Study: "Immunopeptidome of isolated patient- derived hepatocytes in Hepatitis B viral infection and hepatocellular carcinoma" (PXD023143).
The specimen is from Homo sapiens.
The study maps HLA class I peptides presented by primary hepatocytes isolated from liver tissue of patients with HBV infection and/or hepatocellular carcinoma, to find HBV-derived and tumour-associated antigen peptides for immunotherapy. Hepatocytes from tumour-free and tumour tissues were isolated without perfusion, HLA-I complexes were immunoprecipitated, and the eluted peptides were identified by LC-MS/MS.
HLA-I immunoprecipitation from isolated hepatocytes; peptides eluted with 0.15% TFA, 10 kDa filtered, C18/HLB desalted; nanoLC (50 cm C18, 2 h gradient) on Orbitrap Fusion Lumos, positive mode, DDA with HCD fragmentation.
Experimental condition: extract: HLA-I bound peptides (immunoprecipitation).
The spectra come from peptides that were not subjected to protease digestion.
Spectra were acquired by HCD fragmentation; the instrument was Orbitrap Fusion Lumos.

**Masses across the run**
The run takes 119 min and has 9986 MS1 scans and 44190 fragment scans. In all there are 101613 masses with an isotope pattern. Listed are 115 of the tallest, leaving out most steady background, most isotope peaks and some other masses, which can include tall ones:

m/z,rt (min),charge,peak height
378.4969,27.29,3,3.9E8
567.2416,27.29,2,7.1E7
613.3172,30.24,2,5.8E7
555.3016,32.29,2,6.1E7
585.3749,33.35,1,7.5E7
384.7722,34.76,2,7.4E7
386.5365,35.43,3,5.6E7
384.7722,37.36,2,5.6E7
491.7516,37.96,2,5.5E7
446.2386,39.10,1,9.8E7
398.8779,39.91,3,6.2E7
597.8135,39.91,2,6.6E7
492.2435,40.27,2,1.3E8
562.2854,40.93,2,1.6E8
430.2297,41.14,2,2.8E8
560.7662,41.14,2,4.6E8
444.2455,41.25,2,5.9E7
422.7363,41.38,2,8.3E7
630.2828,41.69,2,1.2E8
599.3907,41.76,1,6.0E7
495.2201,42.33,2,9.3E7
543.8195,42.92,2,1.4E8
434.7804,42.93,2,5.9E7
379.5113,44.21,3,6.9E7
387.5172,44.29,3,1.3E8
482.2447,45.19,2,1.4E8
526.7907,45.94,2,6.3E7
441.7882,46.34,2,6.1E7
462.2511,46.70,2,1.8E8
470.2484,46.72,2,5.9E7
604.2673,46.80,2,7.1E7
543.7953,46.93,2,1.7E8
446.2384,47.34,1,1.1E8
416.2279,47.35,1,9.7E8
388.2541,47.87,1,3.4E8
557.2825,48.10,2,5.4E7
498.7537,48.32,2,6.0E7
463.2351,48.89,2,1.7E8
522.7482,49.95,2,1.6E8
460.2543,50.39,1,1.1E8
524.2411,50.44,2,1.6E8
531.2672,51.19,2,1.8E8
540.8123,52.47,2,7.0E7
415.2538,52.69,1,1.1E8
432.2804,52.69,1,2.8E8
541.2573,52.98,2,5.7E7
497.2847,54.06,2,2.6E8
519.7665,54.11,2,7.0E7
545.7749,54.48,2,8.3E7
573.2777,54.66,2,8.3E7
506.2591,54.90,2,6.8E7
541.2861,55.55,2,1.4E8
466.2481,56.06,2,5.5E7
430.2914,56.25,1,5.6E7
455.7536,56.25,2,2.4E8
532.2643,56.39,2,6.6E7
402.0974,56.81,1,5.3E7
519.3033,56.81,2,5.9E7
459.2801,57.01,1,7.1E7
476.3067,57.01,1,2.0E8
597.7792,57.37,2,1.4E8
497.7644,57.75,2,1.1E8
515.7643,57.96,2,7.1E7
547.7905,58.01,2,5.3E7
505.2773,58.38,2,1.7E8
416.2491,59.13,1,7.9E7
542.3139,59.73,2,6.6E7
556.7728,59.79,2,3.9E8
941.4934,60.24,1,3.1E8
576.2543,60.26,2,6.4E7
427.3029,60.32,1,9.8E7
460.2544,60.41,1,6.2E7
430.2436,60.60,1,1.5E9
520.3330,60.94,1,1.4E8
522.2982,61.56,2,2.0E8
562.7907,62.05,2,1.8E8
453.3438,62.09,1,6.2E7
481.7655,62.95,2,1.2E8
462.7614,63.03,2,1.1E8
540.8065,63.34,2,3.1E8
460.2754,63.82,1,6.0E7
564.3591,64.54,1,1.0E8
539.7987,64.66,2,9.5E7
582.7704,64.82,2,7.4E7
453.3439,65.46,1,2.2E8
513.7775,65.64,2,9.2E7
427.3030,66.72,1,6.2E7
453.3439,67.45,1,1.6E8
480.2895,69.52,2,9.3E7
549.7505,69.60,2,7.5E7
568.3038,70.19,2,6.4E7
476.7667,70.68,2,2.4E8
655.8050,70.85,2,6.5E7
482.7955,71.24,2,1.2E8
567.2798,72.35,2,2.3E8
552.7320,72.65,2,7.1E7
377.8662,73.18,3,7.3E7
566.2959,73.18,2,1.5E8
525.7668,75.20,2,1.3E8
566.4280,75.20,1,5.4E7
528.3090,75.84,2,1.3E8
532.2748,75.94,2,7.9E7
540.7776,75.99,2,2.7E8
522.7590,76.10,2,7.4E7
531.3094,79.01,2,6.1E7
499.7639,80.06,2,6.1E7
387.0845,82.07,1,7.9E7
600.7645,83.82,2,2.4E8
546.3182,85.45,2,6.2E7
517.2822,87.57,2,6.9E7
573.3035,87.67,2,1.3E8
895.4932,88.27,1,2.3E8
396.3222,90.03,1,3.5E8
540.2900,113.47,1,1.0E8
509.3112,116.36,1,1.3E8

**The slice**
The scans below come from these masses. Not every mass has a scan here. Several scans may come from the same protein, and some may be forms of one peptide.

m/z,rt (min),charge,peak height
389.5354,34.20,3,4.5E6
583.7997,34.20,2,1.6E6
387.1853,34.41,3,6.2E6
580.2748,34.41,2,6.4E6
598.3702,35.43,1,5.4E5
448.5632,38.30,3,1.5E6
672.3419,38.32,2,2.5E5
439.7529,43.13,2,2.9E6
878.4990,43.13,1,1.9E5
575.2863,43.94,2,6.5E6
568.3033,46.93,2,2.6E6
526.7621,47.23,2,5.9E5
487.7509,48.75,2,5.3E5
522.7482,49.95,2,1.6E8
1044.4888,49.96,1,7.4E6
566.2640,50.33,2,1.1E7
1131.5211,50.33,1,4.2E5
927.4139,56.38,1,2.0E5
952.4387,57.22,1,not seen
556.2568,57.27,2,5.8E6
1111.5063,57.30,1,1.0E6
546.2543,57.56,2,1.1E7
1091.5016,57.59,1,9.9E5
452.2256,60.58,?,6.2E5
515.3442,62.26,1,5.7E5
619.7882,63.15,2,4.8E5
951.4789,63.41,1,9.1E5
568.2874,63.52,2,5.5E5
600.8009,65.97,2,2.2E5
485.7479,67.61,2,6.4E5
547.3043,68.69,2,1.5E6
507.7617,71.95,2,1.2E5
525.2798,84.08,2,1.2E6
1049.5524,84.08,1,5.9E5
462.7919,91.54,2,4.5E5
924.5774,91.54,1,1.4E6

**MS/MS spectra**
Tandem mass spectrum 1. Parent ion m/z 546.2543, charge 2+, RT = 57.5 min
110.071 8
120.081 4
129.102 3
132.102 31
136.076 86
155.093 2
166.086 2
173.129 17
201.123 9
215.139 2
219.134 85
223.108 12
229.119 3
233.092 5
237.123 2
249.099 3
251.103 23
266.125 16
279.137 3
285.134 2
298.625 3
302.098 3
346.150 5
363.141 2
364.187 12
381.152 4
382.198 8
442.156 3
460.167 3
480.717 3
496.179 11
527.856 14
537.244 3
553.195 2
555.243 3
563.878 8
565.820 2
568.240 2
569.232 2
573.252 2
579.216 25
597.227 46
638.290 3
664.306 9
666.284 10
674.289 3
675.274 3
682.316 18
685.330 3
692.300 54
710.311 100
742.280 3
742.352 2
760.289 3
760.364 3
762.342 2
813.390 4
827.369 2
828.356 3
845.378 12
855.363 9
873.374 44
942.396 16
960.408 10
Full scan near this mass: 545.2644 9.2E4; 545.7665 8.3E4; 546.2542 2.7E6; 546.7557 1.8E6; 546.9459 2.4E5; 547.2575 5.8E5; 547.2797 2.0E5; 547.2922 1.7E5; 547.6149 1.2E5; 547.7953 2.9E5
Peak identities:
  132.102 y1 +L
  219.134 y2 +S
  382.198 y3 +Y
  381.152 b3 +HEN
  496.179 b4 +D
  597.227 b5 +T
  710.311 b6 +I
  873.374 b7 +Y
  960.408 b8 +S
  201.123 y2-H2O
  364.187 y3-H2O
  249.099 b2-H2O
  363.141 b3-H2O
  579.216 b5-H2O
  692.300 b6-H2O
  855.363 b7-H2O
  942.396 b8-H2O
  569.232 a5
  682.316 a6
  845.378 a7
  537.244 prec-H2O++
  215.139 internal TI
  223.108 internal YS-CO
  233.092 internal YS-H2O
  251.103 internal YS
  460.167 internal ENDT
  110.071 Imm-H
  136.076 Imm-Y
Shortlist:
1. HENDTIYSL (near certain, 99%)
Protein: Cytochrome P450 4A22 (CYP4A22, Q5TCH4)

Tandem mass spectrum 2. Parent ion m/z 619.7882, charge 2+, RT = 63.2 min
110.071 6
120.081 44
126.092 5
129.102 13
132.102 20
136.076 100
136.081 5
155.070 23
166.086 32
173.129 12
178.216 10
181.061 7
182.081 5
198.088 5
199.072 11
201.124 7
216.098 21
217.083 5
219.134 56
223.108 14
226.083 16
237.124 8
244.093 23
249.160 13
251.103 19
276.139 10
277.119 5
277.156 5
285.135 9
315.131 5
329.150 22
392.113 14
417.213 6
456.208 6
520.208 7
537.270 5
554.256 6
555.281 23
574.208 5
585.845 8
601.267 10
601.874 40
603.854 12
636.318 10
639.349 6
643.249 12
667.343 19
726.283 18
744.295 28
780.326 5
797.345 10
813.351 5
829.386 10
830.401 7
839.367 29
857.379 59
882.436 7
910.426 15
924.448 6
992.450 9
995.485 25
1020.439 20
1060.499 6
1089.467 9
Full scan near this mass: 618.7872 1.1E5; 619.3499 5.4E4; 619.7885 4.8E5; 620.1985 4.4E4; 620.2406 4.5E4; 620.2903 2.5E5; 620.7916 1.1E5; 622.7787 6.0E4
Relative to scan 1, the neutral mass is about 147.07 Da heavier. The peaks in common include that scan's y1 and y2. Moved by the same mass: scan 1's b4 to 643.249 (b5 here), b5 to 744.295 (b6 here), b6 to 857.379 (b7 here), b7 to 1020.439 (b8 here).
Peak identities:
  132.102 y1 +L
  219.134 y2 +S
  285.135 b2 +FH
  643.249 b5 +END
  744.295 b6 +T
  857.379 b7 +I
  1020.439 b8 +Y
  201.124 y2-H2O
  726.283 b6-H2O
  839.367 b7-H2O
  1089.467 b9-H2O
  829.386 a7
  992.450 a8
  199.072 internal DT-H2O
  216.098 internal EN-CO
  217.083 internal DT
  223.108 internal YS-CO
  226.083 internal EN-H2O
  244.093 internal EN
  249.160 internal IY-CO
  251.103 internal YS
  277.156 internal IY
  110.071 Imm-H
  120.081 Imm-F
  136.076 Imm-Y
Shortlist:
1. FHENDTIYSL (near certain, 99%)
Protein: Cytochrome P450 4A22 (CYP4A22, Q5TCH4)

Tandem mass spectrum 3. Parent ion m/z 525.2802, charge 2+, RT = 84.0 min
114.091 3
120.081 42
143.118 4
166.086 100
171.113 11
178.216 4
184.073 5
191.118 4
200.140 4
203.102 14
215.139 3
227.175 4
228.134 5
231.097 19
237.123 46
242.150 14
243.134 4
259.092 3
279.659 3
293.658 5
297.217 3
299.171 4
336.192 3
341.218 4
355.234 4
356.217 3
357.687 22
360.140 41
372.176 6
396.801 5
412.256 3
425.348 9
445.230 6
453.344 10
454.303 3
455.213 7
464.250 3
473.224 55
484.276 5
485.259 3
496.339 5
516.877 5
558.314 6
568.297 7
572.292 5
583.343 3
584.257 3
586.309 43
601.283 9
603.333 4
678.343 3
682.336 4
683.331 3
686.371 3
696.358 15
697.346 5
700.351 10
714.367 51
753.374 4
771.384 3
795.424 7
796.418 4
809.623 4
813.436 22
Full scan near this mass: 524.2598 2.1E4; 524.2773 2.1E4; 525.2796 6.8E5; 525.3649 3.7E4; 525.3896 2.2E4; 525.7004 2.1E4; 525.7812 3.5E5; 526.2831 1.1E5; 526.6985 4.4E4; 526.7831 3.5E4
Peak identities:
  166.086 y1 +F
  237.123 y2 +A
  336.192 y3 +V
  464.250 y4 +Q
  231.097 b2 +TE
  360.140 b3 +E
  473.224 b4 +I
  586.309 b5 +I
  714.367 b6 +Q
  813.436 b7 +V
  455.213 b4-H2O
  568.297 b5-H2O
  696.358 b6-H2O
  697.346 b6-NH3
  795.424 b7-H2O
  203.102 a2
  445.230 a4
  558.314 a5
  686.371 a6
  143.118 internal VA-CO
  171.113 internal VA
  200.140 internal QV-CO
  215.139 internal EI-CO
  227.175 internal II
  228.134 internal QV
  242.150 internal IQ
  243.134 internal EI
  259.092 internal EE
  299.171 internal QVA
  341.218 internal IQV
  355.234 internal IIQ
  356.217 internal EII
  372.176 internal EEI
  412.256 internal IQVA
  454.303 internal IIQV
  484.276 internal EIIQ
  485.259 internal EEII
  120.081 Imm-F
Shortlist:
1. TEEIIQVAF (near certain, 99%)
Protein: Lysophosphatidylcholine acyltransferase 2 (LPCAT2, Q7L5N7)

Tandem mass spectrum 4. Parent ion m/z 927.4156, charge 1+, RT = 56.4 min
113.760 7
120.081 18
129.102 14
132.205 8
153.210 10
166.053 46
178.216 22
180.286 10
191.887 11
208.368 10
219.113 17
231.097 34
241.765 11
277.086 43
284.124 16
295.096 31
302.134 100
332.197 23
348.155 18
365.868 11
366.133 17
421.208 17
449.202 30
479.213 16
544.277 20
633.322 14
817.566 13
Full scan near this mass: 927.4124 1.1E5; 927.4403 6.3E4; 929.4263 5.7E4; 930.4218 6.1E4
Peak identities:
  166.053 y1 +M[Oxidation]
  295.096 y2 +E
  366.133 y3 +A
  479.213 y4 +L
  231.097 b2 +TE
  302.134 b3 +A
  449.202 b4 +F
  633.322 b6 +LA
  277.086 y2-H2O
  544.277 b5-H2O
  421.208 a4
  219.113 internal AF
  332.197 internal AFL
  348.155 internal EAF
  120.081 Imm-F
Shortlist:
1. TEAFLAEM[Oxidation] (near certain, 99%)
Protein: Cytochrome P450 2D6 (CYP2D6, P10635)

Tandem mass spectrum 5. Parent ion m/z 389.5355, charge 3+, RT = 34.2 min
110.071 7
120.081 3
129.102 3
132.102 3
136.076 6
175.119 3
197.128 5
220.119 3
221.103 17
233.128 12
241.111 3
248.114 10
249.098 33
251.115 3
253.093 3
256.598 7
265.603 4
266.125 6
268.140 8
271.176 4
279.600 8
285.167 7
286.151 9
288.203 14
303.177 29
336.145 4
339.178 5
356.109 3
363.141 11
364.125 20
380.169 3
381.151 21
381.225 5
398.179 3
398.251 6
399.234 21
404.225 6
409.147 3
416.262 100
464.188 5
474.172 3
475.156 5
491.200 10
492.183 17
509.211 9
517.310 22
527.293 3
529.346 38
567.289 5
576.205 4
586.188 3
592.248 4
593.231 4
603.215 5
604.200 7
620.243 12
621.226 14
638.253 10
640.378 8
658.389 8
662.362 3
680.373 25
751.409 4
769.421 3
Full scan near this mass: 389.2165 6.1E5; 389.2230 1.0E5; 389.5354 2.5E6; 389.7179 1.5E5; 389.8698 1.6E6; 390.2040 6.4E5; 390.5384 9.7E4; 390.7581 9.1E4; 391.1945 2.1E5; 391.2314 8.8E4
Peak identities:
  132.102 y1 +I
  288.203 y2 +R
  416.262 y3 +Q
  529.346 y4 +L
  658.389 y5 +E
  266.125 b2 +QH
  381.151 b3 +D
  509.211 b4 +Q
  638.253 b5 +E
  271.176 y2-NH3
  398.251 y3-H2O
  399.234 y3-NH3
  640.378 y5-H2O
  769.421 y6-NH3
  248.114 b2-H2O
  249.098 b2-NH3
  363.141 b3-H2O
  364.125 b3-NH3
  491.200 b4-H2O
  492.183 b4-NH3
  620.243 b5-H2O
  621.226 b5-NH3
  253.093 internal HD
  285.167 internal QR
  527.293 internal ELQR
  110.071 Imm-H
Shortlist:
1. QHDQELQRI (near certain, 99%)
Protein: Cytochrome P450 4A22 (CYP4A22, Q5TCH4)

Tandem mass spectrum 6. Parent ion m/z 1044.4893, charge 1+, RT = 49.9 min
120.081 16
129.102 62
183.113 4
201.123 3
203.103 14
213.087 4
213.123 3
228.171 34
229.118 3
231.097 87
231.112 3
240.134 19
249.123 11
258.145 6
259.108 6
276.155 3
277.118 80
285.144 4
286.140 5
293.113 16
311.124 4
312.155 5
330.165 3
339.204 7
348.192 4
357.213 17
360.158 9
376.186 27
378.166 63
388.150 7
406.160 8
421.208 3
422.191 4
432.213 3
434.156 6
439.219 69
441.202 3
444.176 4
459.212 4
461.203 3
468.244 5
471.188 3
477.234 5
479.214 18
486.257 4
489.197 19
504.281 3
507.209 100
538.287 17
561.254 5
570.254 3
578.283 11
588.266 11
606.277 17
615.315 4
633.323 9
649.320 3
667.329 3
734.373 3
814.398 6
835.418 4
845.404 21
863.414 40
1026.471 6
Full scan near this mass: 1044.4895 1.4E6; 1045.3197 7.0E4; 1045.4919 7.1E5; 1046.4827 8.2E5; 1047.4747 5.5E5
Peak identities:
  311.124 y2 +EY
  439.219 y3 +K
  538.287 y4 +V
  667.329 y5 +E
  814.398 y6 +F
  231.097 b2 +TE
  378.166 b3 +F
  507.209 b4 +E
  606.277 b5 +V
  734.373 b6 +K
  863.414 b7 +E
  293.113 y2-H2O
  421.208 y3-H2O
  649.320 y5-H2O
  489.197 b4-H2O
  588.266 b5-H2O
  845.404 b7-H2O
  203.103 a2
  479.214 a4
  578.283 a5
  835.418 a7
  1026.471 prec-H2O
  201.123 internal EV-CO
  228.171 internal VK
  229.118 internal EV
  240.134 internal KE-H2O
  249.123 internal EF-CO
  258.145 internal KE
  259.108 internal EF-H2O
  277.118 internal EF
  339.204 internal EVK-H2O
  357.213 internal EVK
  376.186 internal FEV
  388.150 internal EFE-H2O
  406.160 internal EFE
  486.257 internal EVKE
  504.281 internal FEVK
  120.081 Imm-F
Shortlist:
1. TEFEVKEY (near certain, 99%)
Protein: Complement C3 (C3, P01024)

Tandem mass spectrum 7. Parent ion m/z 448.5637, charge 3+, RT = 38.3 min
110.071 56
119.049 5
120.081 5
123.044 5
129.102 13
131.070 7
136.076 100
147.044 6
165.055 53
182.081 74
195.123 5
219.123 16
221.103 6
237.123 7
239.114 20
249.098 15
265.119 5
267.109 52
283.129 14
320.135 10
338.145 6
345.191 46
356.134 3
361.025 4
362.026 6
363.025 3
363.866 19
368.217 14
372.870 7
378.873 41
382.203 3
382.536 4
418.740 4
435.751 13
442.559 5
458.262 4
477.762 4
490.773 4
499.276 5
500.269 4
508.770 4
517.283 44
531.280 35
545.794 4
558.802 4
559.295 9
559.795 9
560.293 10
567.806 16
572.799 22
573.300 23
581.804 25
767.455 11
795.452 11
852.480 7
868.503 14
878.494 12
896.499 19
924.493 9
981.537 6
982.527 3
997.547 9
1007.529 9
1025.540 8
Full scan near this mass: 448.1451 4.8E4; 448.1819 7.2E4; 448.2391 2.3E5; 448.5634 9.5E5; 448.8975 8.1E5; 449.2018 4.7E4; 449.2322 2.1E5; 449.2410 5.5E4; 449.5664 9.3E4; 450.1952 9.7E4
Peak identities:
  182.081 y1 +Y
  283.129 y2 +T
  267.109 b2 +HE
  338.145 b3 +A
  368.217 b6++ +KIR
  531.280 b8++ +YY
  581.804 b9++ +T
  265.119 y2-H2O
  249.098 b2-H2O
  320.135 b3-H2O
  572.799 b9-H2O++
  239.114 a2
  442.559 prec-H2O+++
  110.071 Imm-H
  136.076 Imm-Y
  573.300 b9-H2O++ M+1
Shortlist:
1. HEAKIRYYTY (near certain, 99%)
Protein: Complement C3 (C3, P01024)

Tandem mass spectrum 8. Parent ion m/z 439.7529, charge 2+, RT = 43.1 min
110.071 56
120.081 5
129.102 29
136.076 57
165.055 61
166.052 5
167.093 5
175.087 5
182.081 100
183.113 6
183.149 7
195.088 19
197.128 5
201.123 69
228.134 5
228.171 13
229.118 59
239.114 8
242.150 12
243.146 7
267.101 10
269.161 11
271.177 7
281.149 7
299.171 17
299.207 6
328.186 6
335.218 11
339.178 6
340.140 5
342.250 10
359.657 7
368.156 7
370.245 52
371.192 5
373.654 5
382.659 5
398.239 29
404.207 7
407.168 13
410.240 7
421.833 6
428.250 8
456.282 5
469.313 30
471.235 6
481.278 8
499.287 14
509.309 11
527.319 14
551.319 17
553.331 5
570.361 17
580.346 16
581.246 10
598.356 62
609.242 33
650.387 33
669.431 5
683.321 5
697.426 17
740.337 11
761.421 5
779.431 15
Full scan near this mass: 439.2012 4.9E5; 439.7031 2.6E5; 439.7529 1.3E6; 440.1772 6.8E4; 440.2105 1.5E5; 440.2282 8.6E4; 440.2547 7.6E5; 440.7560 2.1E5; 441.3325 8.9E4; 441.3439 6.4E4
Peak identities:
  182.081 y1 +Y
  281.149 y2 +V
  551.319 y5 +KAA
  650.387 y6 +V
  779.431 y7 +E
  229.118 b2 +VE
  328.186 b3 +V
  456.282 b4 +K
  527.319 b5 +A
  598.356 b6 +A
  697.426 b7 +V
  761.421 y7-H2O
  509.309 b5-H2O
  580.346 b6-H2O
  201.123 a2
  570.361 a6
  669.431 a7
  228.171 internal VK
  242.150 internal AAV
  271.177 internal KAA
  299.207 internal VKA
  370.245 internal VKAA
  428.250 internal EVKA
  136.076 Imm-Y
Shortlist:
1. VEVKAAVY (near certain, 98%)
Protein: Complement C3 (C3, P01024)

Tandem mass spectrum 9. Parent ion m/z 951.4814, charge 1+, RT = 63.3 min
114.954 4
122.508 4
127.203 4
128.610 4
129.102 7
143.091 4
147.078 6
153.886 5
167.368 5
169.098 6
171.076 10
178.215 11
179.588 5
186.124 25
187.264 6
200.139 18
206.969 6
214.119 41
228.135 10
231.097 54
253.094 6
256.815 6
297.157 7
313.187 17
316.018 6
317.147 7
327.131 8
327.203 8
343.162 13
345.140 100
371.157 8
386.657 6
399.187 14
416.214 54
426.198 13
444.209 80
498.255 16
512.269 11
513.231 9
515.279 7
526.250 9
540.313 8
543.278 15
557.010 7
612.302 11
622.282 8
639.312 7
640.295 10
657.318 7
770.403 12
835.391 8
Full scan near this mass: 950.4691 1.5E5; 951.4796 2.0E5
Peak identities:
  231.097 b2 +TE
  345.140 b3 +N
  444.209 b4 +V
  543.278 b5 +V
  657.318 b6 +N
  770.403 b7 +L
  426.198 b4-H2O
  526.250 b5-NH3
  639.312 b6-H2O
  640.295 b6-NH3
  317.147 a3
  416.214 a4
  515.279 a5
  186.124 internal NV-CO
  200.139 internal NL-CO
  214.119 internal NV
  228.135 internal NL
  313.187 internal NVV
  327.203 internal VNL
  343.162 internal ENV
Shortlist:
1. TENVVNLY (near certain, 99%)
Protein: Integrin beta-3 (ITGB3, P05106)

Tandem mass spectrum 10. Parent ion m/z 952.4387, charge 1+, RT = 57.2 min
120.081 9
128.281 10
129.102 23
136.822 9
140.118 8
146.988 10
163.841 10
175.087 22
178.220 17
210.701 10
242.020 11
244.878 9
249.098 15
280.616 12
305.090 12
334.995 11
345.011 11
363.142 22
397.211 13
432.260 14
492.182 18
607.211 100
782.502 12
Peak identities:
  249.098 b2 +[Gln->pyro-Glu]-QH
  363.142 b3 +N
  492.182 b4 +E
  607.211 b5 +D
Shortlist:
1. [Gln->pyro-Glu]-QHNEDITL (near certain, 99%)
Protein: S-adenosylmethionine synthase isoform type-1 (MAT1A, Q00266)

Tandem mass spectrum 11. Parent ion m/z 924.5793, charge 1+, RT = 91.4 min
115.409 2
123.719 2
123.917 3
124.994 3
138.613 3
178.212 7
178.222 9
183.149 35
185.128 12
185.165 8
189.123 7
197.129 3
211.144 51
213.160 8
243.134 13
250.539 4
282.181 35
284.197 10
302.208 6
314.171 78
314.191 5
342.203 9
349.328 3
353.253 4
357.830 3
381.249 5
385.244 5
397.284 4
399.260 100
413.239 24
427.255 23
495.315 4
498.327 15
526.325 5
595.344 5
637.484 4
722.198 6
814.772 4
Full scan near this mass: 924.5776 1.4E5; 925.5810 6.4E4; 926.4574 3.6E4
Peak identities:
  189.123 y2 +AV
  302.208 y3 +L
  399.260 y4 +P
  498.327 y5 +V
  243.134 b2 +LE
  314.171 b3 +A
  427.255 b4 +L
  526.325 b5 +V
  284.197 y3-H2O
  381.249 y4-H2O
  183.149 internal PL-CO
  185.128 internal AL
  185.165 internal LV-CO
  197.129 internal VP
  211.144 internal PL
  213.160 internal LV
  282.181 internal PLA
  413.239 internal EALV
Shortlist:
1. LEALVPLAV (very likely, 95%)
Protein: Cytochrome P450 2D6 (CYP2D6, P10635)

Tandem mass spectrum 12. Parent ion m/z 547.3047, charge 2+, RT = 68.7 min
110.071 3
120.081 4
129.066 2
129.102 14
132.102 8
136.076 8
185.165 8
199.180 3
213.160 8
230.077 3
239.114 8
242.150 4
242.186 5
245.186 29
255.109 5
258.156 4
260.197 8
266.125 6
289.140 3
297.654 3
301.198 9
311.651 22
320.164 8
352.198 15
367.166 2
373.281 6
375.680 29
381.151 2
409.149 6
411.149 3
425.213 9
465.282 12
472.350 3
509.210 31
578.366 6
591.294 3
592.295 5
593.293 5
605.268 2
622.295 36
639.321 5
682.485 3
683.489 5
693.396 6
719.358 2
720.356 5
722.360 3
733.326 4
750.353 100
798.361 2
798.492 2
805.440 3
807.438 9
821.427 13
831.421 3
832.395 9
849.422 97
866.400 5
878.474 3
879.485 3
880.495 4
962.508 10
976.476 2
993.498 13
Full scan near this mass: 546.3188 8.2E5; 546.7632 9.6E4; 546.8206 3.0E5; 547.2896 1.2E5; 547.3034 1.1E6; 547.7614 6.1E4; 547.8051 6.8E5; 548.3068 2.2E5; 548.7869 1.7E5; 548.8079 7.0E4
Peak identities:
  132.102 y1 +L
  245.186 y2 +L
  266.125 b2 +HQ
  381.151 b3 +D
  509.210 b4 +Q
  255.109 b4++
  622.295 b5 +L
  311.651 b5++
  750.353 b6 +Q
  375.680 b6++
  849.422 b7 +V
  425.213 b7++
  962.508 b8 +L
  605.268 b5-NH3
  733.326 b6-NH3
  367.166 b6-NH3++
  832.395 b7-NH3
  722.360 a6
  821.427 a7
  185.165 internal VL-CO
  213.160 internal VL
  242.150 internal QL
  110.071 Imm-H
Shortlist:
1. HQDQLQVLL (near certain, 99%)
Protein: High affinity cAMP-specific and IBMX-insensitive 3',5'-cyclic phosphodiesterase 8A (PDE8A, O60658)

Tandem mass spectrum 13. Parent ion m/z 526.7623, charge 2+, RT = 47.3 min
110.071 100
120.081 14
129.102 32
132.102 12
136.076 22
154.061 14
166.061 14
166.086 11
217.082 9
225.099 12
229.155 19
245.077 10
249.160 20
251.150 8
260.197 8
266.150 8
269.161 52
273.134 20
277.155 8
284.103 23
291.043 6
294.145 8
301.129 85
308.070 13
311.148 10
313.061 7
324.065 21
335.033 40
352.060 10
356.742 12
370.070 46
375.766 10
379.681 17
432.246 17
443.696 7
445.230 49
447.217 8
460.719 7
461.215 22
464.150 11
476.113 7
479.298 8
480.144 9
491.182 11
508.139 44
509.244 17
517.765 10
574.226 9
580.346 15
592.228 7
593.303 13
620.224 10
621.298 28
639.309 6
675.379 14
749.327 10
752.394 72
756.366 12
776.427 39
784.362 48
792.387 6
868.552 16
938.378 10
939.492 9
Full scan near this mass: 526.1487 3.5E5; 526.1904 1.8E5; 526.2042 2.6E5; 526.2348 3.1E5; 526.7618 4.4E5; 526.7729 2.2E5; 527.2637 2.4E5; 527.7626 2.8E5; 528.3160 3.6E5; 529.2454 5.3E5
Peak identities:
  132.102 y1 +I
  269.161 y2 +H
  479.298 y4 +PL
  580.346 y5 +T
  752.394 y7 +GD
  445.230 y8++ +H
  301.129 b2 +YH
  574.226 b5 +GDT
  784.362 b7 +PL
  461.215 b8++ +H
  251.150 y2-H2O
  273.134 a2
  756.366 a7
  217.082 internal DT
  110.071 Imm-H
  136.076 Imm-Y
Shortlist:
1. YHGDTPLHI (near certain, 99%)
Protein: Histone-lysine N-methyltransferase EHMT2 (EHMT2, Q96KQ7)

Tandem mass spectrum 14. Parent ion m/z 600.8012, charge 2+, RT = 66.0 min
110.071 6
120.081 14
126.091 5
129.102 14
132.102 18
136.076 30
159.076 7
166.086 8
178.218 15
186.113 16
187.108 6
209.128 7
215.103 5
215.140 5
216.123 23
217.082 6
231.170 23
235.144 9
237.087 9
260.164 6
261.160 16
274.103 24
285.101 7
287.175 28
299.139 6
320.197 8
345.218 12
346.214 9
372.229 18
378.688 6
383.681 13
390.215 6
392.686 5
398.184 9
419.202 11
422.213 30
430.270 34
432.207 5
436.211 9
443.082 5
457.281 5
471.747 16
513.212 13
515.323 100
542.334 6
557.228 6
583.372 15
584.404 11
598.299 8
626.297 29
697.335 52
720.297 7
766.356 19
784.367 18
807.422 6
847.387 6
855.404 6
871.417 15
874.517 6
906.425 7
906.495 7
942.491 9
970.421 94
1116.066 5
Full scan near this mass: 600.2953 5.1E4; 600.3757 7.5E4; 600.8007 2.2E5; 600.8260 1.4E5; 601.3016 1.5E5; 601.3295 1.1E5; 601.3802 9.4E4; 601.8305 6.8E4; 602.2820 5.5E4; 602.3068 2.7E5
Peak identities:
  132.102 y1 +L
  231.170 y2 +V
  285.101 b2 +M[Oxidation]H
  398.184 b3 +L
  513.212 b4 +D
  626.297 b5 +I
  697.335 b6 +A
  784.367 b7 +S
  392.686 b7++
  855.404 b8 +A
  970.421 b9 +D
  766.356 b7-H2O
  383.681 b7-H2O++
  419.202 b8-H2O++
  906.425 b9-CH4SO
  598.299 a5
  274.103 internal SAD
  110.071 Imm-H
Shortlist:
1. M[Oxidation]HLDIASADVL (near certain, 99%)
Protein: Mitogen-activated protein kinase kinase kinase 13 (MAP3K13, O43283)

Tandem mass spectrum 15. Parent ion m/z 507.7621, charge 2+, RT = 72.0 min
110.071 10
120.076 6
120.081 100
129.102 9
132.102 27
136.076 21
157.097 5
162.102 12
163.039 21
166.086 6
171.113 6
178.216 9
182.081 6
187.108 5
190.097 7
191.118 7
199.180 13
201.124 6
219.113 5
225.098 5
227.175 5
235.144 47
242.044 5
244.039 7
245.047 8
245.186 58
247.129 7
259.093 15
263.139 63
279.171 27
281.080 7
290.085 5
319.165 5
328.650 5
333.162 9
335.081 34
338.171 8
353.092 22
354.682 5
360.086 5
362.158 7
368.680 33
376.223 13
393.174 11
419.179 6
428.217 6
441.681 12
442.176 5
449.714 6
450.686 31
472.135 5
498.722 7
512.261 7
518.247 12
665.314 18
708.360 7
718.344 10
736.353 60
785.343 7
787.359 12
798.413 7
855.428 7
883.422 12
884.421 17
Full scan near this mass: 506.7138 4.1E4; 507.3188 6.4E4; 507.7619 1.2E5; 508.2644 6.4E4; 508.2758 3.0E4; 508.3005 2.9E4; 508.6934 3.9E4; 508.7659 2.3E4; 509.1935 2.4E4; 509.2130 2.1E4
Peak identities:
  132.102 y1 +L
  279.171 y2 +F
  225.098 b2 +SH
  362.158 b3 +H
  419.179 b4 +G
  518.247 b5 +V
  665.314 b6 +F
  333.162 b6++
  736.353 b7 +A
  368.680 b7++
  883.422 b8 +F
  718.344 b7-H2O
  708.360 a7
  855.428 a8
  110.071 Imm-H
  120.081 Imm-F
Shortlist:
1. SHHGVFAFL (near certain, 99%)
Protein: Cytochrome P450 2D6 (CYP2D6, P10635)

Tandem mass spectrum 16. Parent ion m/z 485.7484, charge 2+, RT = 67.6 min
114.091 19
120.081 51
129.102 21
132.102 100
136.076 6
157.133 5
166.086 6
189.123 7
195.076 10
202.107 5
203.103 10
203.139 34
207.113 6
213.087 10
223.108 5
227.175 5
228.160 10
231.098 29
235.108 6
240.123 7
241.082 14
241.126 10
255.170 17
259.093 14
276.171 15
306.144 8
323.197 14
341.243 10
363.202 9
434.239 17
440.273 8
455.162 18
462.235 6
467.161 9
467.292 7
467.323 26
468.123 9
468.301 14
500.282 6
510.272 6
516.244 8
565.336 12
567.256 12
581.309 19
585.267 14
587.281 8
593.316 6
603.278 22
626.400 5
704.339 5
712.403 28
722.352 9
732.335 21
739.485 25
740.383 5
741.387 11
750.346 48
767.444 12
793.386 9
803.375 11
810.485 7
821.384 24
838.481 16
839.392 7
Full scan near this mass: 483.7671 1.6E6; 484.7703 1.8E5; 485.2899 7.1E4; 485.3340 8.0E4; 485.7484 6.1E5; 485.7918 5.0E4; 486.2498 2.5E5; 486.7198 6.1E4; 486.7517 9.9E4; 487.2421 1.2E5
Peak identities:
  132.102 y1 +L
  203.139 y2 +A
  565.336 y5 +KSF
  712.403 y6 +F
  259.093 b2 +EE
  839.392 b7
  114.091 y1-H2O
  241.082 b2-H2O
  516.244 b4-H2O
  603.278 b5-H2O
  750.346 b6-H2O
  821.384 b7-H2O
  231.098 a2
  207.113 internal SF-CO
  235.108 internal SF
  276.171 internal FK
  306.144 internal SFA
  363.202 internal FKS
  434.239 internal KSFA
  510.272 internal FKSF
  120.081 Imm-F
Shortlist:
1. EEFKSFAL (near certain, 99%)
Protein: Lysophosphatidylcholine acyltransferase 2 (LPCAT2, Q7L5N7)

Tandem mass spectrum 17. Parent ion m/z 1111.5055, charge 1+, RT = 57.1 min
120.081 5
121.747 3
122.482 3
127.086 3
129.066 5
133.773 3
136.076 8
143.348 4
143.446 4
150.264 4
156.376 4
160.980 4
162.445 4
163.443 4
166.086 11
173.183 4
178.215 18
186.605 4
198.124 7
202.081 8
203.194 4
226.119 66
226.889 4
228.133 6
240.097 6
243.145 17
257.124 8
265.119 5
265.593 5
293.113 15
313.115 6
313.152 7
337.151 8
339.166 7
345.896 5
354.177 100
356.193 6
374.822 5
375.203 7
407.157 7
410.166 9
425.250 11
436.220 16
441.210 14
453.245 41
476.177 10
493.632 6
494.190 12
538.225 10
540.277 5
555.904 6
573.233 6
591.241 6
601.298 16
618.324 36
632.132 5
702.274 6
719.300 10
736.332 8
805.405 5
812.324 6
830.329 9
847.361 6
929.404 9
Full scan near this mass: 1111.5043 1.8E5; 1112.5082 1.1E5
Peak identities:
  166.086 y1 +F
  618.324 y5
  293.113 b2 +YE
  407.157 b3 +N
  494.190 b4 +S
  591.241 b5 +P
  719.300 b6 +Q
  847.361 b7 +Q
  375.203 y3-H2O
  601.298 y5-NH3
  476.177 b4-H2O
  573.233 b5-H2O
  702.274 b6-NH3
  830.329 b7-NH3
  929.404 b8-NH3
  265.119 a2
  313.152 internal SPQ
  354.177 internal PQQ
  356.193 internal QQV
  441.210 internal SPQQ
  453.245 internal PQQV
  120.081 Imm-F
  136.076 Imm-Y
Shortlist:
1. YENSPQQVF (near certain, 99%)
Protein: Complement C3 (C3, P01024)

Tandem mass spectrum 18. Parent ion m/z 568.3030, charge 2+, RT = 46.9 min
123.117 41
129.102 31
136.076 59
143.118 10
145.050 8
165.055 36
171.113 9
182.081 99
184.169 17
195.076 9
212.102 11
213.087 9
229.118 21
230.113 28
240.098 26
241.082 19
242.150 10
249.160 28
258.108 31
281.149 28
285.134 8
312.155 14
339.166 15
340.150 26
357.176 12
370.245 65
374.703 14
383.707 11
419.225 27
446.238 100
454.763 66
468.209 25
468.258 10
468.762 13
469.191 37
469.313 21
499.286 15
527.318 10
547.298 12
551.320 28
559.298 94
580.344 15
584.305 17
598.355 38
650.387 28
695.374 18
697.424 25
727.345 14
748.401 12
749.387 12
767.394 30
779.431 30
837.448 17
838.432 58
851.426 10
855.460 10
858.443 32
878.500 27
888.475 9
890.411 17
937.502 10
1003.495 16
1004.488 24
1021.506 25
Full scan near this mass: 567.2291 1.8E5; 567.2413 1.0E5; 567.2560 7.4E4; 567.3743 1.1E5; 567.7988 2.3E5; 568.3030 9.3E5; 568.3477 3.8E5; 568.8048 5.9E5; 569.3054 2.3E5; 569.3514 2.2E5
Against scan 8, this peptide measures about 257.10 Da heavier. The peaks in common include that scan's y1, y2, y5, y6 and y7. Moved by the same mass: scan 8's b6 to 855.460 (b8 here).
Peak identities:
  182.081 y1 +Y
  281.149 y2 +V
  551.320 y5 +KAA
  650.387 y6 +V
  779.431 y7 +E
  878.500 y8 +V
  258.108 b2 +QE
  357.176 b3 +V
  855.460 b8
  240.098 b2-H2O
  241.082 b2-NH3
  339.166 b3-H2O
  340.150 b3-NH3
  468.209 b4-H2O
  469.191 b4-NH3
  695.374 b6-H2O
  767.394 b7-NH3
  383.707 b7-H2O++
  837.448 b8-H2O
  838.432 b8-NH3
  419.225 b8-H2O++
  937.502 b9-NH3
  468.762 b9-H2O++
  230.113 a2
  559.298 prec-H2O++
  143.118 internal AV-CO
  171.113 internal AV
  229.118 internal EV
  242.150 internal AAV
  370.245 internal VKAA
  136.076 Imm-Y
Shortlist:
1. QEVEVKAAVY (near certain, 99%)
Protein: Complement C3 (C3, P01024)

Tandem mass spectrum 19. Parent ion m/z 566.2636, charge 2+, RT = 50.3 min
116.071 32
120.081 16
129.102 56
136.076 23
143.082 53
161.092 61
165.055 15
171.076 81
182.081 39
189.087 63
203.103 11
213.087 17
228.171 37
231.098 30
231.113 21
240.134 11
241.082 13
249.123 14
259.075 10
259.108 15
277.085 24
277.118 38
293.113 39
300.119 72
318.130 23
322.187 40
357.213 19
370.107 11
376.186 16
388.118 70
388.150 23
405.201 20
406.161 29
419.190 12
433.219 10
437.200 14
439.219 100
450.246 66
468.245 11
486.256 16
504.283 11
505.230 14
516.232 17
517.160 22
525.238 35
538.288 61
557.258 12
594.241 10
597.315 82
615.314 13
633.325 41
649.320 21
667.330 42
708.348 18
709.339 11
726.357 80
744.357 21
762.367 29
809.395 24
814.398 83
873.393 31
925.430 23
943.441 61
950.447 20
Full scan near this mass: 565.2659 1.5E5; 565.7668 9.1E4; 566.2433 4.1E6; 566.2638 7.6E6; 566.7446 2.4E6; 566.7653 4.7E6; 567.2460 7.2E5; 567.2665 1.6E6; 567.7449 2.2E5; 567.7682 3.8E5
Against scan 6, the neutral mass is about 87.03 Da heavier. Recurring here: scan 6's y3, y4, y5 and y6. Shifted by that mass: that scan's b2 to 318.130 (b3 here), b4 to 594.241 (b5 here), b7 to 950.447 (b8 here).
Peak identities:
  182.081 y1 +Y
  439.219 y3 +KE
  538.288 y4 +V
  667.330 y5 +E
  814.398 y6 +F
  943.441 y7 +E
  189.087 b2 +ST
  318.130 b3 +E
  594.241 b5 +FE
  950.447 b8 +VKE
  293.113 y2-H2O
  649.320 y5-H2O
  925.430 y7-H2O
  171.076 b2-H2O
  300.119 b3-H2O
  161.092 a2
  557.258 prec-H2O++
  203.103 internal TE-CO
  213.087 internal TE-H2O
  228.171 internal VK
  231.098 internal TE
  249.123 internal EF-CO
  259.108 internal EF-H2O
  277.118 internal EF
  357.213 internal EVK
  376.186 internal FEV
  388.150 internal EFE-H2O
  406.161 internal EFE
  486.256 internal EVKE
  504.283 internal FEVK
  505.230 internal EFEV
  120.081 Imm-F
  136.076 Imm-Y
Shortlist:
1. STEFEVKEY (near certain, 99%)
Protein: Complement C3 (C3, P01024)
Probable co-eluting peptide: EEM[Oxidation]EFQRF, charge 2, m/z 566.24; its peaks: y2 322.187, y3 450.246, y4 597.315, y5 726.357, y6 873.393

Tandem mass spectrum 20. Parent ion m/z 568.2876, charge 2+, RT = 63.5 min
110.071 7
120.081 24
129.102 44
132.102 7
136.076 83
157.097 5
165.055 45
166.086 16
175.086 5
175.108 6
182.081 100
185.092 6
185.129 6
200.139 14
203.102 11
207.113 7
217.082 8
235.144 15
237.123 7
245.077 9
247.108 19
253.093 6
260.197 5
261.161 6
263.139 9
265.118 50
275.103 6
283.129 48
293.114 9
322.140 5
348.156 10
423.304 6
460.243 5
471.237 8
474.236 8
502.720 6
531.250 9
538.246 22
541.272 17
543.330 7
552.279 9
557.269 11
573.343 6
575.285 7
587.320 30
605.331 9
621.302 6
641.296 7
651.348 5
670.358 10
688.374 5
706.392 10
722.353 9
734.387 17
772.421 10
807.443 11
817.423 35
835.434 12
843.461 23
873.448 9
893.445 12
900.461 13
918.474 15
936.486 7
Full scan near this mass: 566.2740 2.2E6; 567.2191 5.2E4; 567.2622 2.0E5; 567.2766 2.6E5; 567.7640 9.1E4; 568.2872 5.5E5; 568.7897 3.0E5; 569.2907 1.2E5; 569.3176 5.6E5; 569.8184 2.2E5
Peak identities:
  182.081 y1 +Y
  283.129 y2 +T
  531.250 y4 +FT
  772.421 y6 +KI
  843.461 y7 +A
  293.114 b2 +EY
  605.331 b5 +AKI
  275.103 b2-H2O
  474.236 b4-H2O
  587.320 b5-H2O
  734.387 b6-H2O
  835.434 b7-H2O
  936.486 b8-H2O
  265.118 a2
  175.108 internal TT-CO
  185.092 internal TT-H2O
  200.139 internal AK
  203.102 internal TT
  261.161 internal IF
  120.081 Imm-F
  136.076 Imm-Y
Shortlist:
1. EYAKIFTTY (near certain, 99%)
Protein: Lysophosphatidylcholine acyltransferase 2 (LPCAT2, Q7L5N7)

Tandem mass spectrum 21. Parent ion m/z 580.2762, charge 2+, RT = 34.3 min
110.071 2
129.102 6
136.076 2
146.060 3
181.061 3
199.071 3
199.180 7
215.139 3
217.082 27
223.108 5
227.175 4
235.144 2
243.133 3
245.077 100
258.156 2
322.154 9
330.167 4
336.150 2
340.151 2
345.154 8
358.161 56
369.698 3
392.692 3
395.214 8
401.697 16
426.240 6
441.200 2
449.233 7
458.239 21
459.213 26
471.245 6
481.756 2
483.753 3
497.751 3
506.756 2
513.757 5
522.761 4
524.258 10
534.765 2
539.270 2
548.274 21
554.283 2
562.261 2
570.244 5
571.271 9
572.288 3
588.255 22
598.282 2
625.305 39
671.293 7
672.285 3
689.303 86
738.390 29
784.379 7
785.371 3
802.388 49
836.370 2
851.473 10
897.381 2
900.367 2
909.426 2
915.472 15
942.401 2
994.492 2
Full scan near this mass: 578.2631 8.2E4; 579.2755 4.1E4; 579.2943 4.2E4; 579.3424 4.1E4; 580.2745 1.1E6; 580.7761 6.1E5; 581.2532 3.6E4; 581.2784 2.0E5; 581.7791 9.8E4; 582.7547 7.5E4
Peak identities:
  322.154 y2 +RM[Oxidation]
  459.213 y3 +H
  588.255 y4 +E
  689.303 y5 +T
  345.154 y5++
  802.388 y6 +L
  401.697 y6++
  915.472 y7 +L
  458.239 y7++
  522.761 y8++ +E
  245.077 b2 +DE
  358.161 b3 +L
  471.245 b4 +L
  572.288 b5 +T
  994.492 b8 +EHR
  497.751 b8++
  258.156 y2-CH4SO
  395.214 y3-CH4SO
  441.200 y3-H2O
  524.258 y4-CH4SO
  570.244 y4-H2O
  625.305 y5-CH4SO
  671.293 y5-H2O
  336.150 y5-H2O++
  738.390 y6-CH4SO
  784.379 y6-H2O
  369.698 y6-CH4SO++
  392.692 y6-H2O++
  851.473 y7-CH4SO
  426.240 y7-CH4SO++
  449.233 y7-H2O++
  513.757 y8-H2O++
  340.151 b3-H2O
  554.283 b5-H2O
  217.082 a2
  330.167 a3
  548.274 prec-CH4SO++
  571.271 prec-H2O++
  199.180 internal LL-CO
  215.139 internal LT
  227.175 internal LL
  243.133 internal EL
  110.071 Imm-H
Shortlist:
1. DELLTEHRM[Oxidation] (near certain, 99%)
Protein: Cytochrome P450 2D6 (CYP2D6, P10635) (or a close relative)

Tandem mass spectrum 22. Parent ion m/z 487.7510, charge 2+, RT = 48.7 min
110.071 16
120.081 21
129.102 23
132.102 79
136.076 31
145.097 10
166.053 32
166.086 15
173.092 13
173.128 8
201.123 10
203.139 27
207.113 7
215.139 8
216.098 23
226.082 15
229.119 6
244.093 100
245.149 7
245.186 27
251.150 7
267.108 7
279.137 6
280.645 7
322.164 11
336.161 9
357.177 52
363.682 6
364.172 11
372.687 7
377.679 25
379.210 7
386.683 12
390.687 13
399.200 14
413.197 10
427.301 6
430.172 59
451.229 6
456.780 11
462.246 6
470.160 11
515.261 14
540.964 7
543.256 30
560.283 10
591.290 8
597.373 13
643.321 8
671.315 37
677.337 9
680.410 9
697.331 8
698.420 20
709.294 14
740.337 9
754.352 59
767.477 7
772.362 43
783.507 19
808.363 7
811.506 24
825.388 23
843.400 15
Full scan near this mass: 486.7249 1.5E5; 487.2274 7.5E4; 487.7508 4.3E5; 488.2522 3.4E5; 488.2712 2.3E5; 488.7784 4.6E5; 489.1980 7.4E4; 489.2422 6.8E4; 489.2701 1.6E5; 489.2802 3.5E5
Peak identities:
  132.102 y1 +L
  203.139 y2 +A
  430.172 b3 +YEH
  543.256 b4 +I
  671.315 b5 +Q
  336.161 b5++
  772.362 b6 +T
  386.683 b6++
  843.400 b7 +A
  754.352 b6-H2O
  377.679 b6-H2O++
  825.388 b7-H2O
  413.197 b7-H2O++
  515.261 a4
  643.321 a5
  145.097 internal TA-CO
  173.092 internal TA
  251.150 internal HI
  267.108 internal EH
  379.210 internal HIQ
  110.071 Imm-H
  136.076 Imm-Y
Shortlist:
1. YEHIQTAL (likely, 80%)

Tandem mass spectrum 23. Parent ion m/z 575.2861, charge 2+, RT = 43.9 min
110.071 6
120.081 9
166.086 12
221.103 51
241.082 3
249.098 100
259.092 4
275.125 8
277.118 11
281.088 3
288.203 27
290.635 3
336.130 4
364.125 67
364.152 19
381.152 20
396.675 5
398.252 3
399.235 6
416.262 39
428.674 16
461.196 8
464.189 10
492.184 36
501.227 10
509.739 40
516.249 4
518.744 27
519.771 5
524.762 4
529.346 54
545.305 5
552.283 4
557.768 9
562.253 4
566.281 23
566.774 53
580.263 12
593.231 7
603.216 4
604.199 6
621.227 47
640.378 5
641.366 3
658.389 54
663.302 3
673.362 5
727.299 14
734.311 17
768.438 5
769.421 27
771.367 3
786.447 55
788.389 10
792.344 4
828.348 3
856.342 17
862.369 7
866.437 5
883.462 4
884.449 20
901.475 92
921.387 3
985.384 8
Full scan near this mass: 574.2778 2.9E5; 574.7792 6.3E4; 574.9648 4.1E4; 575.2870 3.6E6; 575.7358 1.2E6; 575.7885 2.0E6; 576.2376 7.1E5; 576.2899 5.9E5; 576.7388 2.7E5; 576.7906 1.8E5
Relative to scan 5, the neutral mass is about 17.03 Da lighter. Recurring here: scan 5's y2, y3, y4 and y5. Shifted by that mass: that scan's b2 to 249.098, b3 to 364.125, b4 to 492.184, b5 to 621.227.
Peak identities:
  288.203 y2 +RI
  416.262 y3 +Q
  529.346 y4 +L
  658.389 y5 +E
  786.447 y6 +Q
  901.475 y7 +D
  519.771 y8++ +H
  249.098 b2 +[Gln->pyro-Glu]-QH
  364.125 b3 +D
  492.184 b4 +Q
  621.227 b5 +E
  734.311 b6 +L
  862.369 b7 +Q
  509.739 b8++ +R
  398.252 y3-H2O
  399.235 y3-NH3
  640.378 y5-H2O
  641.366 y5-NH3
  768.438 y6-H2O
  769.421 y6-NH3
  883.462 y7-H2O
  884.449 y7-NH3
  603.216 b5-H2O
  604.199 b5-NH3
  501.227 b8-NH3++
  221.103 a2
  336.130 a3
  464.189 a4
  593.231 a5
  566.281 prec-H2O++
  566.774 prec-NH3++
  381.152 internal HDQ
  110.071 Imm-H
Shortlist:
1. [Gln->pyro-Glu]-QHDQELQRI (near certain, 99%)
Protein: Cytochrome P450 4A22 (CYP4A22, Q5TCH4)
Probable co-eluting peptide: HHGTFM[Oxidation]EEF, charge 2, m/z 575.74; its peaks: y1 166.086, b2 275.125, b5 580.263, b6 727.299, b7 856.342, b8 985.384

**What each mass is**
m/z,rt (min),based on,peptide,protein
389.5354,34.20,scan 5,QHDQELQRI,CYP4A22
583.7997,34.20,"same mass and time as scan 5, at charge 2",QHDQELQRI,CYP4A22
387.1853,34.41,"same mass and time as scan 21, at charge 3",DELLTEHRM[Oxidation],CYP2D6 (or a close relative)
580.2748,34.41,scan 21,DELLTEHRM[Oxidation],CYP2D6 (or a close relative)
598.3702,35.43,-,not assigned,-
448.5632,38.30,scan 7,HEAKIRYYTY,C3
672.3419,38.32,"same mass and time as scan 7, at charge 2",HEAKIRYYTY,C3
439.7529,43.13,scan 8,VEVKAAVY,C3
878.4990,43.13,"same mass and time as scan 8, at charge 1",VEVKAAVY,C3
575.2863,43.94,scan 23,[Gln->pyro-Glu]-QHDQELQRI,CYP4A22
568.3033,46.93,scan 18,QEVEVKAAVY,C3
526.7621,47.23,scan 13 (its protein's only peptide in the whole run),YHGDTPLHI,EHMT2 (rests on one peptide)
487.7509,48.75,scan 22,YEHIQTAL (uncertain),-
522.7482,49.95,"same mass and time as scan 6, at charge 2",TEFEVKEY,C3
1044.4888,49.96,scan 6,TEFEVKEY,C3
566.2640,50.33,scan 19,STEFEVKEY,C3
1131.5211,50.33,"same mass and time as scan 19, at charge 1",STEFEVKEY,C3
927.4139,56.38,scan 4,TEAFLAEM[Oxidation],CYP2D6
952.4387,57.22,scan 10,[Gln->pyro-Glu]-QHNEDITL,MAT1A
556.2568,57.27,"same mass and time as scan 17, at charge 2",YENSPQQVF,C3
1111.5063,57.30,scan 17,YENSPQQVF,C3
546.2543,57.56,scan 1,HENDTIYSL,CYP4A22
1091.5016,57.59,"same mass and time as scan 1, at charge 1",HENDTIYSL,CYP4A22
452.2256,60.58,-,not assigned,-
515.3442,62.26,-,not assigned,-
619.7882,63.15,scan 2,FHENDTIYSL,CYP4A22
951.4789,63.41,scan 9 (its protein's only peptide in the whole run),TENVVNLY,ITGB3 (rests on one peptide)
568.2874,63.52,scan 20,EYAKIFTTY,LPCAT2
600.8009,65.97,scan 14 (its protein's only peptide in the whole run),M[Oxidation]HLDIASADVL,MAP3K13 (rests on one peptide)
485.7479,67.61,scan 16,EEFKSFAL,LPCAT2
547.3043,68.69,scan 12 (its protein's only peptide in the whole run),HQDQLQVLL,PDE8A (rests on one peptide)
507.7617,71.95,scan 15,SHHGVFAFL,CYP2D6
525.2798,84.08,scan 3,TEEIIQVAF,LPCAT2
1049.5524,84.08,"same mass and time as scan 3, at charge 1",TEEIIQVAF,LPCAT2
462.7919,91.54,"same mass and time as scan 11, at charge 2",LEALVPLAV,CYP2D6
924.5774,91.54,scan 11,LEALVPLAV,CYP2D6

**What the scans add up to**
- Scans 1, 2, 5 and 23: 3 peptides of Cytochrome P450 4A22 (CYP4A22, Q5TCH4). These scans cover residues 67-75 and 236-245 of its 519 residues.
- Scans 3, 16 and 20: 3 peptides of Lysophosphatidylcholine acyltransferase 2 (LPCAT2, Q7L5N7). These scans cover residues 429-437, 484-491 and 495-503 of its 544 residues.
- Scans 4, 11, 15 and 21: 4 peptides of Cytochrome P450 2D6 (CYP2D6, P10635). These scans cover residues 3-11, 252-260, 272-279 and 476-484 of its 497 residues. 1 of the peptides could also come from a close relative.
- Scans 6, 7, 8, 17, 18 and 19: 6 peptides of Complement C3 (C3, P01024). These scans cover residues 210-227, 483-492 and 908-917 of its 1663 residues.